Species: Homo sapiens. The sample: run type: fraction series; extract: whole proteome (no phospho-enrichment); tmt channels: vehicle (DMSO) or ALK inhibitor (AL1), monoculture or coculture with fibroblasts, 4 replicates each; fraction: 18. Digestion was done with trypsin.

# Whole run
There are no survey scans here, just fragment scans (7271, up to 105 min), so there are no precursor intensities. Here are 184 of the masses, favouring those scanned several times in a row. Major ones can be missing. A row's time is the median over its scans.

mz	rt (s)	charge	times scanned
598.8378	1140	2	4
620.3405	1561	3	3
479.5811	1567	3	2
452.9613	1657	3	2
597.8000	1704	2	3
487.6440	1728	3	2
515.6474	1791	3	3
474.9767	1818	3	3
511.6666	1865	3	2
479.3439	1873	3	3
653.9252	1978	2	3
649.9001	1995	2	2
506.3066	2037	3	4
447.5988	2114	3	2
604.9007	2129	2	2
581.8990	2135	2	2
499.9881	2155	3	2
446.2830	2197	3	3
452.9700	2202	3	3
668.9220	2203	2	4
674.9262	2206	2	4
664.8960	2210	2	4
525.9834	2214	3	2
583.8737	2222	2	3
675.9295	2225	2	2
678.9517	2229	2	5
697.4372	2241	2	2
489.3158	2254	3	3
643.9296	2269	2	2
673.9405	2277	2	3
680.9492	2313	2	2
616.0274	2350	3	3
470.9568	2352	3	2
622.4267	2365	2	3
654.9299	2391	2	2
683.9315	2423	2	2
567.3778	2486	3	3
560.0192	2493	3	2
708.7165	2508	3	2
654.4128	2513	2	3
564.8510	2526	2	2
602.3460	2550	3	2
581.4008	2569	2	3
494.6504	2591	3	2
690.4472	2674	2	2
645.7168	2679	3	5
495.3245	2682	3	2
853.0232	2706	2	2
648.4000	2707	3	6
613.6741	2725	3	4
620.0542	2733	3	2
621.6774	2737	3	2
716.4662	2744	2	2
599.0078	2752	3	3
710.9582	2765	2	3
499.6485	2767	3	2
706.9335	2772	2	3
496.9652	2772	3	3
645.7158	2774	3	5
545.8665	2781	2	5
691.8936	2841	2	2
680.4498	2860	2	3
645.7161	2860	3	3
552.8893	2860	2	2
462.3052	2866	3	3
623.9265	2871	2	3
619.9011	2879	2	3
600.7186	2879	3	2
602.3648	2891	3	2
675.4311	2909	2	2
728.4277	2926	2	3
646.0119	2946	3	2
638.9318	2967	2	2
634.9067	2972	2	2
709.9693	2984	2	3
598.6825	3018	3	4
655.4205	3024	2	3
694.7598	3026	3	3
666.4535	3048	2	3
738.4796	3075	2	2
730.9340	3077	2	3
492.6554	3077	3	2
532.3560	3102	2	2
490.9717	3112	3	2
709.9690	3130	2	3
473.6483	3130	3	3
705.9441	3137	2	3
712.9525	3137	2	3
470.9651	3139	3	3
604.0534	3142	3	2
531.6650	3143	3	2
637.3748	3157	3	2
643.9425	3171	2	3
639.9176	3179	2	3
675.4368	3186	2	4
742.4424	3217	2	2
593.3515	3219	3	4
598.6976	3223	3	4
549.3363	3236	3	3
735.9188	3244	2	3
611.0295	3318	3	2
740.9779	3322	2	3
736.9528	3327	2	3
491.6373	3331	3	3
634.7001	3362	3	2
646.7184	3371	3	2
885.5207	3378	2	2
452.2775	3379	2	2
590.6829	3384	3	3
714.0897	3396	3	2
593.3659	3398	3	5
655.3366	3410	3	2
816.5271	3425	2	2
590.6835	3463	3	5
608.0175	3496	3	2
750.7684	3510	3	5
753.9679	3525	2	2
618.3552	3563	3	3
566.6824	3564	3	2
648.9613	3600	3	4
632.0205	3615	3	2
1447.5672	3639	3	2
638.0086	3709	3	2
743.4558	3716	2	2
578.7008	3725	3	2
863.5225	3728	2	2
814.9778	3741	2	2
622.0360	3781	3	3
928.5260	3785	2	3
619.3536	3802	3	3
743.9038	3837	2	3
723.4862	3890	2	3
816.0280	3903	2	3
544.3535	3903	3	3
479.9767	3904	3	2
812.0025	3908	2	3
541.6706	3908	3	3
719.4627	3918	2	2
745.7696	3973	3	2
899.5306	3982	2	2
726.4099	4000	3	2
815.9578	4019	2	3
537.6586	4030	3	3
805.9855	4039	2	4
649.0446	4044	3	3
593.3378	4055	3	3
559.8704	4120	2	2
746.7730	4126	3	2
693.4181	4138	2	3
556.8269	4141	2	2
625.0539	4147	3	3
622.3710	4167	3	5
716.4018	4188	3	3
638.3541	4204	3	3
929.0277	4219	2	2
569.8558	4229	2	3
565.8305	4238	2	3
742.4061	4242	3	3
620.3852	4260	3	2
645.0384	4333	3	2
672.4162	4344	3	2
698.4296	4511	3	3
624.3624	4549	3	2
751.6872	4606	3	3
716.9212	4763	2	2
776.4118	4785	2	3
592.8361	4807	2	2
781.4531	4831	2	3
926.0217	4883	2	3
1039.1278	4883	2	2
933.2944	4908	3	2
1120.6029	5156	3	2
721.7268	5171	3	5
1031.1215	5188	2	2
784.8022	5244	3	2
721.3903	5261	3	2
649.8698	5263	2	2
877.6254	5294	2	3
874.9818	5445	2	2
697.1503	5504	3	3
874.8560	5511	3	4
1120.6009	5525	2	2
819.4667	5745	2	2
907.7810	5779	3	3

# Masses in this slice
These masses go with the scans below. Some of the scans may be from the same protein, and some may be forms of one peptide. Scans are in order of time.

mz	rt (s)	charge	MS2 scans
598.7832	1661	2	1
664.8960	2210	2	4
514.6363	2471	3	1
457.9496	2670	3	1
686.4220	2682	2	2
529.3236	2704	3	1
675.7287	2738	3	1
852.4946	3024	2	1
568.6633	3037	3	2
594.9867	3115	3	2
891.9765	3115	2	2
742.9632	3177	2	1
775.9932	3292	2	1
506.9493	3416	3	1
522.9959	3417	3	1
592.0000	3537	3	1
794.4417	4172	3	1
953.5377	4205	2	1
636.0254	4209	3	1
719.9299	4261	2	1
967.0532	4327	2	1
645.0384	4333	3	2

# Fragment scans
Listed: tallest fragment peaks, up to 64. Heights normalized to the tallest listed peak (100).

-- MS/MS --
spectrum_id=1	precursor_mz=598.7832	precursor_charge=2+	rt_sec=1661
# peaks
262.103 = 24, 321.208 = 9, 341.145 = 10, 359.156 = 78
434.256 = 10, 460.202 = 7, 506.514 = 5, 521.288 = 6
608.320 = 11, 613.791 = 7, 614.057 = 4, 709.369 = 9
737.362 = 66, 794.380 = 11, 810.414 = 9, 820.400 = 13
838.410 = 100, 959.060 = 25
Rank 1: [+304.2071]-ESSETPDQ
Match confidence: confident
From: CD44 antigen (CD44, P16070)
Assignments:
ion	m/z
b5	838.410
y3	359.156
b4	737.362
y2	262.103
b5-H2O	820.400
b3	608.320
y3-H2O	341.145
b1	434.256
a4	709.369
a5	810.414
y4	460.202
b2	521.288

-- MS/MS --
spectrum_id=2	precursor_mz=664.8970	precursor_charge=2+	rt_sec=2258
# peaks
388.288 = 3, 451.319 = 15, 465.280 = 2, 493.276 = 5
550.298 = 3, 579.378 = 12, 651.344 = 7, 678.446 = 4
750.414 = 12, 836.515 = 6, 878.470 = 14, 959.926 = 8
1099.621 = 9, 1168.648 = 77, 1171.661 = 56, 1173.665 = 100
Rank 1: [+304.2071]-GMGTVQK[+304.2071]
Match confidence: confident
From: Large ribosomal subunit protein eL21 (RPL21, P46778)
Assignments:
ion	m/z
y1	451.319
b6	878.470
y2	579.378
b5	750.414
b4	651.344
y5	836.515
b2	493.276
y3	678.446
b3	550.298
a2	465.280

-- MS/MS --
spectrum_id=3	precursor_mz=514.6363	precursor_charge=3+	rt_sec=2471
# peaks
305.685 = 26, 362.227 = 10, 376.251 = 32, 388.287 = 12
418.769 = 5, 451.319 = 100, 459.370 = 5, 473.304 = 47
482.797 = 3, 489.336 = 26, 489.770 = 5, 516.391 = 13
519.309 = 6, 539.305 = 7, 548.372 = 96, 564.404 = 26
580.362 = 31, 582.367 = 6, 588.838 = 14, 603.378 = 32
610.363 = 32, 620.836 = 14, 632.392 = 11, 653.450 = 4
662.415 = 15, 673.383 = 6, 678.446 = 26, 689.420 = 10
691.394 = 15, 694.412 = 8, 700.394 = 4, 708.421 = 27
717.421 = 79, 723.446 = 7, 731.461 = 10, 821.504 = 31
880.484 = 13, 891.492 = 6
Rank 1: [+304.2071]-AINNYNPK[+304.2071]
Match confidence: confident
From: YTH domain-containing family protein 3 (YTHDF3, Q7Z739)
Assignments:
ion	m/z
y1	451.319
y2	548.372
b4	717.421
b3	603.378
b1	376.251
b2	489.336
y3	662.415
b5	880.484
b4-NH3	700.394

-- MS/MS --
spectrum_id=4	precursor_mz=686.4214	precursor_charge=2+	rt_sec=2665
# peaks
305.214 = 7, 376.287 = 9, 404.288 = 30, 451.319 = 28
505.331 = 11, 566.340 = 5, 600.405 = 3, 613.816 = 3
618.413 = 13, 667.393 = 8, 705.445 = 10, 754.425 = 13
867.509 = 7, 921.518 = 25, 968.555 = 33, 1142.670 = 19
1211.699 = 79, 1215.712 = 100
Rank 1: [+304.2071]-VTLSTDK[+304.2071]
Match confidence: confident
From: Isoleucine--tRNA ligase, cytoplasmic (IARS1, P41252)
Assignments:
ion	m/z
y6	968.555
y1	451.319
b6	921.518
y4	754.425
b3	618.413
b2	505.331
b4	705.445
a1	376.287
y3	667.393
y5	867.509
intact tag	305.214
y2	566.340
b3-H2O	600.405

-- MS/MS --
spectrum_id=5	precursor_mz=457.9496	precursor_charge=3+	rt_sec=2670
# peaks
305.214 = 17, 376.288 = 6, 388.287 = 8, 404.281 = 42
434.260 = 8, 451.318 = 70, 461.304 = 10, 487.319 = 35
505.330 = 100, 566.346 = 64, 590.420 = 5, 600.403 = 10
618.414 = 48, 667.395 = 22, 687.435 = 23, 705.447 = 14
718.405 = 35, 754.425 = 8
The same neutral mass as scan 4, in a different charge state and at about the same time. Recurring here: that scan's b2, b3, b4, y1, y2, y3 and y4.
Rank 1: [+304.2071]-VTLSTDK[+304.2071]
Match confidence: confident
From: Isoleucine--tRNA ligase, cytoplasmic (IARS1, P41252)
Assignments:
ion	m/z
b2	505.330
y1	451.318
y2	566.346
b3	618.414
b1	404.281
b2-H2O	487.319
b4-H2O	687.435
y3	667.395
intact tag	305.214
b4	705.447
b3-H2O	600.403
y4	754.425
y5++	434.260
a1	376.288
a3	590.420

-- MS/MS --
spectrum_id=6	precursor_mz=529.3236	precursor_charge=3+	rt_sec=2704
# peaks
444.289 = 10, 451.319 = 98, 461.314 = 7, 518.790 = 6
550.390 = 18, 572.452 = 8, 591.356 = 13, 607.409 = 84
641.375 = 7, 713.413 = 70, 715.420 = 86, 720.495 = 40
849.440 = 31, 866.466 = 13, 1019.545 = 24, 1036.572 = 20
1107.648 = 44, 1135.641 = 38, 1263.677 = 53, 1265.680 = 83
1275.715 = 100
Rank 1: [+304.2071]-RFEELGVK[+304.2071]
Match confidence: confident
From: Lactoylglutathione lyase (GLO1, Q04760)
Assignments:
ion	m/z
y1	451.319
y3	607.409
a7	1107.648
y4	720.495
b7	1135.641
b4-NH3	849.440
b6-NH3	1019.545
b6	1036.572
y2	550.390
b4	866.466
b2-NH3	591.356
b1	461.314
b6++	518.790

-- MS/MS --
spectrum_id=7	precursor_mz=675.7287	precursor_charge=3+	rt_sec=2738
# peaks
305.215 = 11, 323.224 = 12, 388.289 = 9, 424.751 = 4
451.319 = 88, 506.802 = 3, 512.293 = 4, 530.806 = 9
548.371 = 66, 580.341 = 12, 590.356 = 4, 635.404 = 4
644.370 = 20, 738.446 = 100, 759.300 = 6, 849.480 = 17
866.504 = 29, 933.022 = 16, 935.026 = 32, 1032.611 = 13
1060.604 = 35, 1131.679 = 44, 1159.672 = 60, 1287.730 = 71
Rank 1: [+304.2071]-ERQVATAVQWTK[+304.2071]
Match confidence: fairly confident
From: Integrin alpha-5 (ITGA5, P08648)
Assignments:
ion	m/z
y3	738.446
y1	451.319
b9	1287.730
b8	1159.672
a8	1131.679
b7	1060.604
y4	866.504
b9++	644.370
y4-NH3	849.480
a7	1032.611
b8++	580.341
intact tag	305.215
b7++	530.806
b2	590.356
y4-H2O++	424.751

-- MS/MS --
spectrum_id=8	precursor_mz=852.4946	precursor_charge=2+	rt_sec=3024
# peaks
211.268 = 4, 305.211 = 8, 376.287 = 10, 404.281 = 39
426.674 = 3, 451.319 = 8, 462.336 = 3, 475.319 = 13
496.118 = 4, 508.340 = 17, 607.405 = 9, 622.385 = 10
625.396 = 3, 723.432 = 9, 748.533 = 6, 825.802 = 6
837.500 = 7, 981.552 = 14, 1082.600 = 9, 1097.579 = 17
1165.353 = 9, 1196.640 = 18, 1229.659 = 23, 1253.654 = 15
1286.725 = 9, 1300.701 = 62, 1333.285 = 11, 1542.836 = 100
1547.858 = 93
Rank 1: [+304.2071]-VAFTGSTEVGK[+304.2071]
Match confidence: confident
From: Aldehyde dehydrogenase 1A1 (ALDH1A1, P00352)
Assignments:
ion	m/z
y10	1300.701
b1	404.281
y9	1229.659
b9	1196.640
y2	508.340
b8	1097.579
b10	1253.654
y7	981.552
b2	475.319
b3	622.385
a1	376.287
y3	607.405
y8	1082.600
b4	723.432
intact tag	305.211
y1	451.319
y5	837.500

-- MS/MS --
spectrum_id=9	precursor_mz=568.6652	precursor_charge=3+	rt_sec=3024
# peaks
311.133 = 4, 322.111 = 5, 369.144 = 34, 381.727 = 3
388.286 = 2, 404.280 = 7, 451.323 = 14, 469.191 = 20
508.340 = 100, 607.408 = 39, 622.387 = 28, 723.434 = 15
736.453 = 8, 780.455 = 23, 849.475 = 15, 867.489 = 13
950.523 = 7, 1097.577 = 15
Same neutral mass as scan 8, at another charge and at about the same time. The peaks in common include that scan's b1, b3, b4, b8, y1, y2 and y3.
Rank 1: [+304.2071]-VAFTGSTEVGK[+304.2071]
Match confidence: fairly confident
From: Aldehyde dehydrogenase 1A1 (ALDH1A1, P00352)
Assignments:
ion	m/z
y2	508.340
y3	607.408
b3	622.387
b5	780.455
b6-H2O	849.475
b4	723.434
b8	1097.577
y1	451.323
b6	867.489
y4	736.453
b7-H2O	950.523
b1	404.280

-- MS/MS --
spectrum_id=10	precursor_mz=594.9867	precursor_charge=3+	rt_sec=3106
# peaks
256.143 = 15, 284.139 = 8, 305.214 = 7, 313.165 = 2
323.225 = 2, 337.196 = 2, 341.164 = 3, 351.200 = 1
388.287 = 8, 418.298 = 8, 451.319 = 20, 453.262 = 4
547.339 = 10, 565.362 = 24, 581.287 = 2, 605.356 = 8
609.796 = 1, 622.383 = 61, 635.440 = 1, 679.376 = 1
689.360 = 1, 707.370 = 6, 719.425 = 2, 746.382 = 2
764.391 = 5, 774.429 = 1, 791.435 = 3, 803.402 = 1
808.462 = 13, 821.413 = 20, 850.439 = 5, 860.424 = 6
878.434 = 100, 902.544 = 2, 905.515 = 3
Rank 1: [+304.2071]-LEC[+57.0215]GGGPWGNK[+304.2071]
Match confidence: confident
From: Aldehyde dehydrogenase 1A1 (ALDH1A1, P00352)
Assignments:
ion	m/z
b6	878.434
y3	622.383
y2	565.362
b5	821.413
y1	451.319
internal-PW-CO	256.143
y4	808.462
b2	547.339
internal-PW	284.139
b1	418.298
y3-NH3	605.356
intact tag	305.214
b3	707.370
b6-H2O	860.424
a6	850.439
b4	764.391
y5++	453.262
y4-NH3	791.435
y5	905.515
b4-H2O	746.382
b3-H2O	689.360
a3	679.376
b5-H2O	803.402

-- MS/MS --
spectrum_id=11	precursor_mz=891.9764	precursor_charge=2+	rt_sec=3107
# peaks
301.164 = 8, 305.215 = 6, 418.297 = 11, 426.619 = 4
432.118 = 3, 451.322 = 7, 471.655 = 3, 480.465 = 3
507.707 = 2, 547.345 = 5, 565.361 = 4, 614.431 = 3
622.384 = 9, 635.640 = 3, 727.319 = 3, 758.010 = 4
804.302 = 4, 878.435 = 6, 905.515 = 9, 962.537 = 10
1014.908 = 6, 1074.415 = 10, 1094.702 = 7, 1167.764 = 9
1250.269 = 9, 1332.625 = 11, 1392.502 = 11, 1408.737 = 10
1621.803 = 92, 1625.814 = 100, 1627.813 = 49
Same neutral mass as scan 10, in a different charge state and at about the same time. Shared peaks include that scan's b1, b2, b6, y1, y2, y3 and y5.
Rank 1: [+304.2071]-LEC[+57.0215]GGGPWGNK[+304.2071]
Match confidence: confident
From: Aldehyde dehydrogenase 1A1 (ALDH1A1, P00352)
Assignments:
ion	m/z
b1	418.297
b10	1332.625
y6	962.537
y5	905.515
y3	622.384
y1	451.322
b6	878.435
intact tag	305.215
b2	547.345
y2	565.361

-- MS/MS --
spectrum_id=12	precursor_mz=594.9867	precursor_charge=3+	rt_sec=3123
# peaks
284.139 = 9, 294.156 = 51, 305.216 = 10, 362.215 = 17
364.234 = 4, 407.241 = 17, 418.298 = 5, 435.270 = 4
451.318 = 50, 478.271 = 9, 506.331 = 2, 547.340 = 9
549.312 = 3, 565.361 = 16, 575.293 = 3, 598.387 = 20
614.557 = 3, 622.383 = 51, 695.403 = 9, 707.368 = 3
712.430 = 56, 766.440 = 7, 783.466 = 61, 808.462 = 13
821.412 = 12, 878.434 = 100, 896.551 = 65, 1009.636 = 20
The same precursor as scan 10 and at about the same time. Recurring here: that scan's b2, b3, b5, b6, y1, y2, y3 and y4.
Rank 1: [+304.2071]-LEC[+57.0215]GGGPWGNK[+304.2071]
Match confidence: confident
From: Aldehyde dehydrogenase 1A1 (ALDH1A1, P00352)
Assignments:
ion	m/z
b6	878.434
y3	622.383
y1	451.318
y2	565.361
y4	808.462
b5	821.412
intact tag	305.216
internal-PW	284.139
b2	547.340
b1	418.298
b3	707.368

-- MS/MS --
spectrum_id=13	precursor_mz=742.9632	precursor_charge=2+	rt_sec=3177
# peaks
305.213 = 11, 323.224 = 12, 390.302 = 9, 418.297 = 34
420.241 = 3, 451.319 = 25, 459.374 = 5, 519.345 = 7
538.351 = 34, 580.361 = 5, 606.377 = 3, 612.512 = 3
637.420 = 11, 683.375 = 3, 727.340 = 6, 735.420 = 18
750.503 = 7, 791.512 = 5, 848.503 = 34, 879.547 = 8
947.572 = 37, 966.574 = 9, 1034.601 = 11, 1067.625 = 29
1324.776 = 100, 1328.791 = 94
Rank 1: [+304.2071]-ITSELVSK[+304.2071]
Match confidence: confident
From: Cytoskeleton-associated protein 5 (CKAP5, Q14008)
Assignments:
ion	m/z
b6	947.572
b5	848.503
y2	538.351
b1	418.297
y7	1067.625
y1	451.319
b4	735.420
y3	637.420
intact tag	305.213
b7	1034.601
a1	390.302
y6	966.574
y5	879.547
y4	750.503
b2	519.345
b3	606.377

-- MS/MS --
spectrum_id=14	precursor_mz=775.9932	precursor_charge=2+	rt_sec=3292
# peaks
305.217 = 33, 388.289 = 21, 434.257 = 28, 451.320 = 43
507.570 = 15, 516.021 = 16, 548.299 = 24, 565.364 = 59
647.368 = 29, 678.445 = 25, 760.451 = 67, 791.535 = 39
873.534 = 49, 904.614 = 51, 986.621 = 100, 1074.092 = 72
Rank 1: [+304.2071]-ENVILINK[+304.2071]
Match confidence: confident
From: Large subunit GTPase 1 homolog (LSG1, Q9H089)
Assignments:
ion	m/z
b6	986.621
b4	760.451
y2	565.364
y5	904.614
b5	873.534
y1	451.320
y4	791.535
intact tag	305.217
b3	647.368
b1	434.257
y3	678.445
b2	548.299

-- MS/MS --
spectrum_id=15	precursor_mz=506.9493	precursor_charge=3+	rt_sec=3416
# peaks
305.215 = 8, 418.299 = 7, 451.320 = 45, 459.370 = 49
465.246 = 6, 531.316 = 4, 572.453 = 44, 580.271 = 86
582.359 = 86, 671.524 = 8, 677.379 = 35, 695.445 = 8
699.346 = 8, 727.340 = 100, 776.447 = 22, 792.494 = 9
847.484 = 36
Rank 1: [+304.2071]-C[+57.0215]DFPIMK[+304.2071]
Match confidence: confident
From: Lactoylglutathione lyase (GLO1, Q04760)
Assignments:
ion	m/z
b3	727.340
y2	582.359
b2	580.271
y1	451.320
y4	792.494
y3	695.445
a3	699.346
intact tag	305.215
b1	465.246

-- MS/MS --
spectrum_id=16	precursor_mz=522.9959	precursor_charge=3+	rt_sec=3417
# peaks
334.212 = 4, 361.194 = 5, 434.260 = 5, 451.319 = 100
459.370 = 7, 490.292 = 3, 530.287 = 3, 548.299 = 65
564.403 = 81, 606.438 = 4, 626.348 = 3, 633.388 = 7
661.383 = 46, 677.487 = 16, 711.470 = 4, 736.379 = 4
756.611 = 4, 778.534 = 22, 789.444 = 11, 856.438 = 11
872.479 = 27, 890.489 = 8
Rank 1: [+304.2071]-ENIQTLLK[+304.2071]
Match confidence: confident
From: Ankycorbin (RAI14, Q9P0K7)
Assignments:
ion	m/z
y1	451.319
y2	564.403
b2	548.299
b3	661.383
b5-H2O	872.479
y4	778.534
y3	677.487
b4	789.444
b5	890.489
a3	633.388
b1	434.260
b2-H2O	530.287

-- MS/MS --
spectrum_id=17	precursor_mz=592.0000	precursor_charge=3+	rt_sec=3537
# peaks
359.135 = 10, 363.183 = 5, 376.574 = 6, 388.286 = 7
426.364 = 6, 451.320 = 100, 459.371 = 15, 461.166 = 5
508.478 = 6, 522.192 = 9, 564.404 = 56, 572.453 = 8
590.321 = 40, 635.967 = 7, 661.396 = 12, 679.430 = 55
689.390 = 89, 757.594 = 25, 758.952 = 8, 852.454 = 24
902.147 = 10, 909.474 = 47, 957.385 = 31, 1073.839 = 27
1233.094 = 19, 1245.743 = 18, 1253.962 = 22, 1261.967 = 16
Rank 1: [+304.2071]-GNGGVYGWDLK[+304.2071]
Match confidence: confident
From: Dolichol-phosphate mannosyltransferase subunit 1 (DPM1, O60762)
Assignments:
ion	m/z
y1	451.320
b5	689.390
y2	564.404
y3	679.430
b7	909.474
b4	590.321
b6	852.454
a5	661.396
internal-GWD	359.135

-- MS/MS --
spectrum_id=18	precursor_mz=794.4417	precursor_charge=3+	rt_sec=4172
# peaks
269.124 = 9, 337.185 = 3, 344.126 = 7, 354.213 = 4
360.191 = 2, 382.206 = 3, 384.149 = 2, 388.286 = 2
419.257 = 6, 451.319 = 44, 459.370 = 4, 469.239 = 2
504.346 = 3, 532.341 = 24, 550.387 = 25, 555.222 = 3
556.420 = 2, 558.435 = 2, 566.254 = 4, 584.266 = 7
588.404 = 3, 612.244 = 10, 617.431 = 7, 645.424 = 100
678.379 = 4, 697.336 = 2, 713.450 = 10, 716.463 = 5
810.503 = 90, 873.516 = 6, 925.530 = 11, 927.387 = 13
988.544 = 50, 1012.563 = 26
Rank 1: [+304.2071]-NLIPMDPNGLSDPYVK[+304.2071]
Match confidence: confident
From: Protein kinase C alpha type (PRKCA, P17252) (or a close relative)
Assignments:
ion	m/z
b3	645.424
y4	810.503
b6	988.544
y1	451.319
y6	1012.563
y2	550.387
b2	532.341
y5	925.530
y3	713.450
internal-PMDPNG	612.244
internal-PNG	269.124
internal-PNGLSD	584.266
internal-PMD	344.126
a3	617.431
b5	873.516
b1	419.257
internal-PMDPN	555.222
a2	504.346
internal-PNGL	382.206
internal-DPNG	384.149
internal-PYV	360.191
internal-PNGLS	469.239

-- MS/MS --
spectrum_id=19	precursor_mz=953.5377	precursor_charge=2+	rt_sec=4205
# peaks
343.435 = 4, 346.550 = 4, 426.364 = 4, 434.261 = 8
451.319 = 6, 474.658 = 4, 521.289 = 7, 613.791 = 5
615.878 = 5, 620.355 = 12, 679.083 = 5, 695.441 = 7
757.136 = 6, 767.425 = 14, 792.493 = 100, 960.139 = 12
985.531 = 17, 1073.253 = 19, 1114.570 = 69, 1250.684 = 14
Rank 1: [+304.2071]-ESVFFAEPPFK[+304.2071]
Match confidence: confident
From: Ankycorbin (RAI14, Q9P0K7)
Assignments:
ion	m/z
y4	792.493
b7	1114.570
b6	985.531
b4	767.425
b3	620.355
b1	434.261
b2	521.289
y3	695.441
y1	451.319

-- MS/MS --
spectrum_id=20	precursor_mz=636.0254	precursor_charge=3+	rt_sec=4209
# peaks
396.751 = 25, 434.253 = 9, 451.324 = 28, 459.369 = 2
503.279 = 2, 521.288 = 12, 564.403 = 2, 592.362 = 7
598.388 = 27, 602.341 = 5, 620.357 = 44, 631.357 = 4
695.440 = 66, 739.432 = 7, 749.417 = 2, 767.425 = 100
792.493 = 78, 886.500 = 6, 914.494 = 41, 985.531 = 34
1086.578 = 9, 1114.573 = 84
The same neutral mass as scan 19, at another charge and at about the same time. Recurring here: scan 19's b2, b3, b4, b6, b7, y1, y3 and y4.
Rank 1: [+304.2071]-ESVFFAEPPFK[+304.2071]
Match confidence: confident
From: Ankycorbin (RAI14, Q9P0K7)
Assignments:
ion	m/z
b4	767.425
b7	1114.573
y4	792.493
y3	695.440
b3	620.357
b5	914.494
b6	985.531
y1	451.324
y2	598.388
y4++	396.751
b2	521.288
a7	1086.578
b1	434.253
a4	739.432
a3	592.362
a5	886.500
b3-H2O	602.341
b4-H2O	749.417
b2-H2O	503.279

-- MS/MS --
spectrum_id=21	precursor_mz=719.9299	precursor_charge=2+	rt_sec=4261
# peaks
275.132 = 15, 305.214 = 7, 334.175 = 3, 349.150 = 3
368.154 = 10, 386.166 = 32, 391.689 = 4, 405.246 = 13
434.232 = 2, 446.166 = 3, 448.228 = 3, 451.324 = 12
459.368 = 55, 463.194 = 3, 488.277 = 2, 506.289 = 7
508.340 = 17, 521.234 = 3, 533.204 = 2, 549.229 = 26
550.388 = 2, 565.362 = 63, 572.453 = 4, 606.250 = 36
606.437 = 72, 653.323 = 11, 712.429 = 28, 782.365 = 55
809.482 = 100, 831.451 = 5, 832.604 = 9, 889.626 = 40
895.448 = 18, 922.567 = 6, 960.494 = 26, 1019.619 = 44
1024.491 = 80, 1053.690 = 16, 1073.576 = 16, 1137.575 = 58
Rank 1: unidentified

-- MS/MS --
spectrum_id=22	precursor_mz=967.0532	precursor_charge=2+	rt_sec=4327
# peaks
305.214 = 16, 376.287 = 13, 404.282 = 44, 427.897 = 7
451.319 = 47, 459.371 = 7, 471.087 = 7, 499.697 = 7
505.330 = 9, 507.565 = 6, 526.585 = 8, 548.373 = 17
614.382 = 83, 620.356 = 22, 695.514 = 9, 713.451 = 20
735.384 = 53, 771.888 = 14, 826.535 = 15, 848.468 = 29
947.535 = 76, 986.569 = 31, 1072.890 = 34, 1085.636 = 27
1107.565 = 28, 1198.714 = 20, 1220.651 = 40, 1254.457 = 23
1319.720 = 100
Rank 1: [+304.2071]-VTDDLVC[+57.0215]LVYK[+304.2071]
Match confidence: confident
From: Signal recognition particle 9 kDa protein (SRP9, P49458)
Assignments:
ion	m/z
b9	1319.720
y2	614.382
b6	947.535
b4	735.384
y1	451.319
b1	404.282
b8	1220.651
y5	986.569
b5	848.468
b7	1107.565
y6	1085.636
b3	620.356
y7	1198.714
y3	713.451
intact tag	305.214
y4	826.535
a1	376.287
b2	505.330

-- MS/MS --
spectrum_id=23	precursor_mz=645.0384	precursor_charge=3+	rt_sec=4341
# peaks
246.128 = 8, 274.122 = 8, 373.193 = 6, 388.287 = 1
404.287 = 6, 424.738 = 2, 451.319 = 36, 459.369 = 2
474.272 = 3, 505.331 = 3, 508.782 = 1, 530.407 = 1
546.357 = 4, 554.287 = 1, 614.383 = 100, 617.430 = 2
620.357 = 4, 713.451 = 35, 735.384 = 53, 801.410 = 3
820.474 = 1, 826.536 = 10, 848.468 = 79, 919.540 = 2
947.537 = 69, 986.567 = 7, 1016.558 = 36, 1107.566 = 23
The same neutral mass as scan 22, in a different charge state and at about the same time. Recurring here: scan 22's b5, b6, b7, y1, y2, y3, y4 and y5.
Rank 1: [+304.2071]-VTDDLVC[+57.0215]LVYK[+304.2071]
Match confidence: confident
From: Signal recognition particle 9 kDa protein (SRP9, P49458)
Assignments:
ion	m/z
y2	614.383
b5	848.468
b6	947.537
b4	735.384
y1	451.319
y3	713.451
b7	1107.566
y4	826.536
internal-C[+57.0215]L-CO	246.128
internal-C[+57.0215]L	274.122
y5	986.567
internal-LVC[+57.0215]	373.193
b1	404.287
b3	620.357
b2	505.331
a6	919.540
a5	820.474

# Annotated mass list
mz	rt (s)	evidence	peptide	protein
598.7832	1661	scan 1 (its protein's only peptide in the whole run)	[+304.2071]-ESSETPDQ	CD44 (rests on one peptide)
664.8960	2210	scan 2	[+304.2071]-GMGTVQK[+304.2071]	RPL21
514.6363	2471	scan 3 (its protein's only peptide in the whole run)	[+304.2071]-AINNYNPK[+304.2071]	YTHDF3 (rests on one peptide)
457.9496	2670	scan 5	[+304.2071]-VTLSTDK[+304.2071]	IARS1
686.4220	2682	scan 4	[+304.2071]-VTLSTDK[+304.2071]	IARS1
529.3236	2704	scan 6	[+304.2071]-RFEELGVK[+304.2071]	GLO1
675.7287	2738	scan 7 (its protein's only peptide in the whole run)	[+304.2071]-ERQVATAVQWTK[+304.2071]	ITGA5 (rests on one peptide)
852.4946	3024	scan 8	[+304.2071]-VAFTGSTEVGK[+304.2071]	ALDH1A1
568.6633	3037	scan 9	[+304.2071]-VAFTGSTEVGK[+304.2071]	ALDH1A1
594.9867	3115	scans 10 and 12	[+304.2071]-LEC[+57.0215]GGGPWGNK[+304.2071]	ALDH1A1
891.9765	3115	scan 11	[+304.2071]-LEC[+57.0215]GGGPWGNK[+304.2071]	ALDH1A1
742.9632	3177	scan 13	[+304.2071]-ITSELVSK[+304.2071]	CKAP5
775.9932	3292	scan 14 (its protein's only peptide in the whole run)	[+304.2071]-ENVILINK[+304.2071]	LSG1 (rests on one peptide)
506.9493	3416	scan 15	[+304.2071]-C[+57.0215]DFPIMK[+304.2071]	GLO1
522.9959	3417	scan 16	[+304.2071]-ENIQTLLK[+304.2071]	RAI14
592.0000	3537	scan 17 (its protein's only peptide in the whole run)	[+304.2071]-GNGGVYGWDLK[+304.2071]	DPM1 (rests on one peptide)
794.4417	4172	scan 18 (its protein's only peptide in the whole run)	[+304.2071]-NLIPMDPNGLSDPYVK[+304.2071]	PRKCA (or a close relative) (rests on one peptide)
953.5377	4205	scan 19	[+304.2071]-ESVFFAEPPFK[+304.2071]	RAI14
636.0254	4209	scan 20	[+304.2071]-ESVFFAEPPFK[+304.2071]	RAI14
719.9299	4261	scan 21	not assigned	-
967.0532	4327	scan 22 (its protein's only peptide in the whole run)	[+304.2071]-VTDDLVC[+57.0215]LVYK[+304.2071]	SRP9 (rests on one peptide)
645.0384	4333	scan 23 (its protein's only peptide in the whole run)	[+304.2071]-VTDDLVC[+57.0215]LVYK[+304.2071]	SRP9 (rests on one peptide)

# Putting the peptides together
- Scans 6 and 15: 2 peptides of Lactoylglutathione lyase (GLO1, Q04760). These scans cover residues 61-67 and 141-148 of its 184 residues.
- Scans 8, 9, 10, 11 and 12: 2 peptides of Aldehyde dehydrogenase 1A1 (ALDH1A1, P00352). These scans cover residues 242-252 and 368-378 of its 501 residues.
- Scans 16, 19 and 20: 2 peptides of Ankycorbin (RAI14, Q9P0K7). These scans cover residues 303-313 and 836-843 of its 980 residues.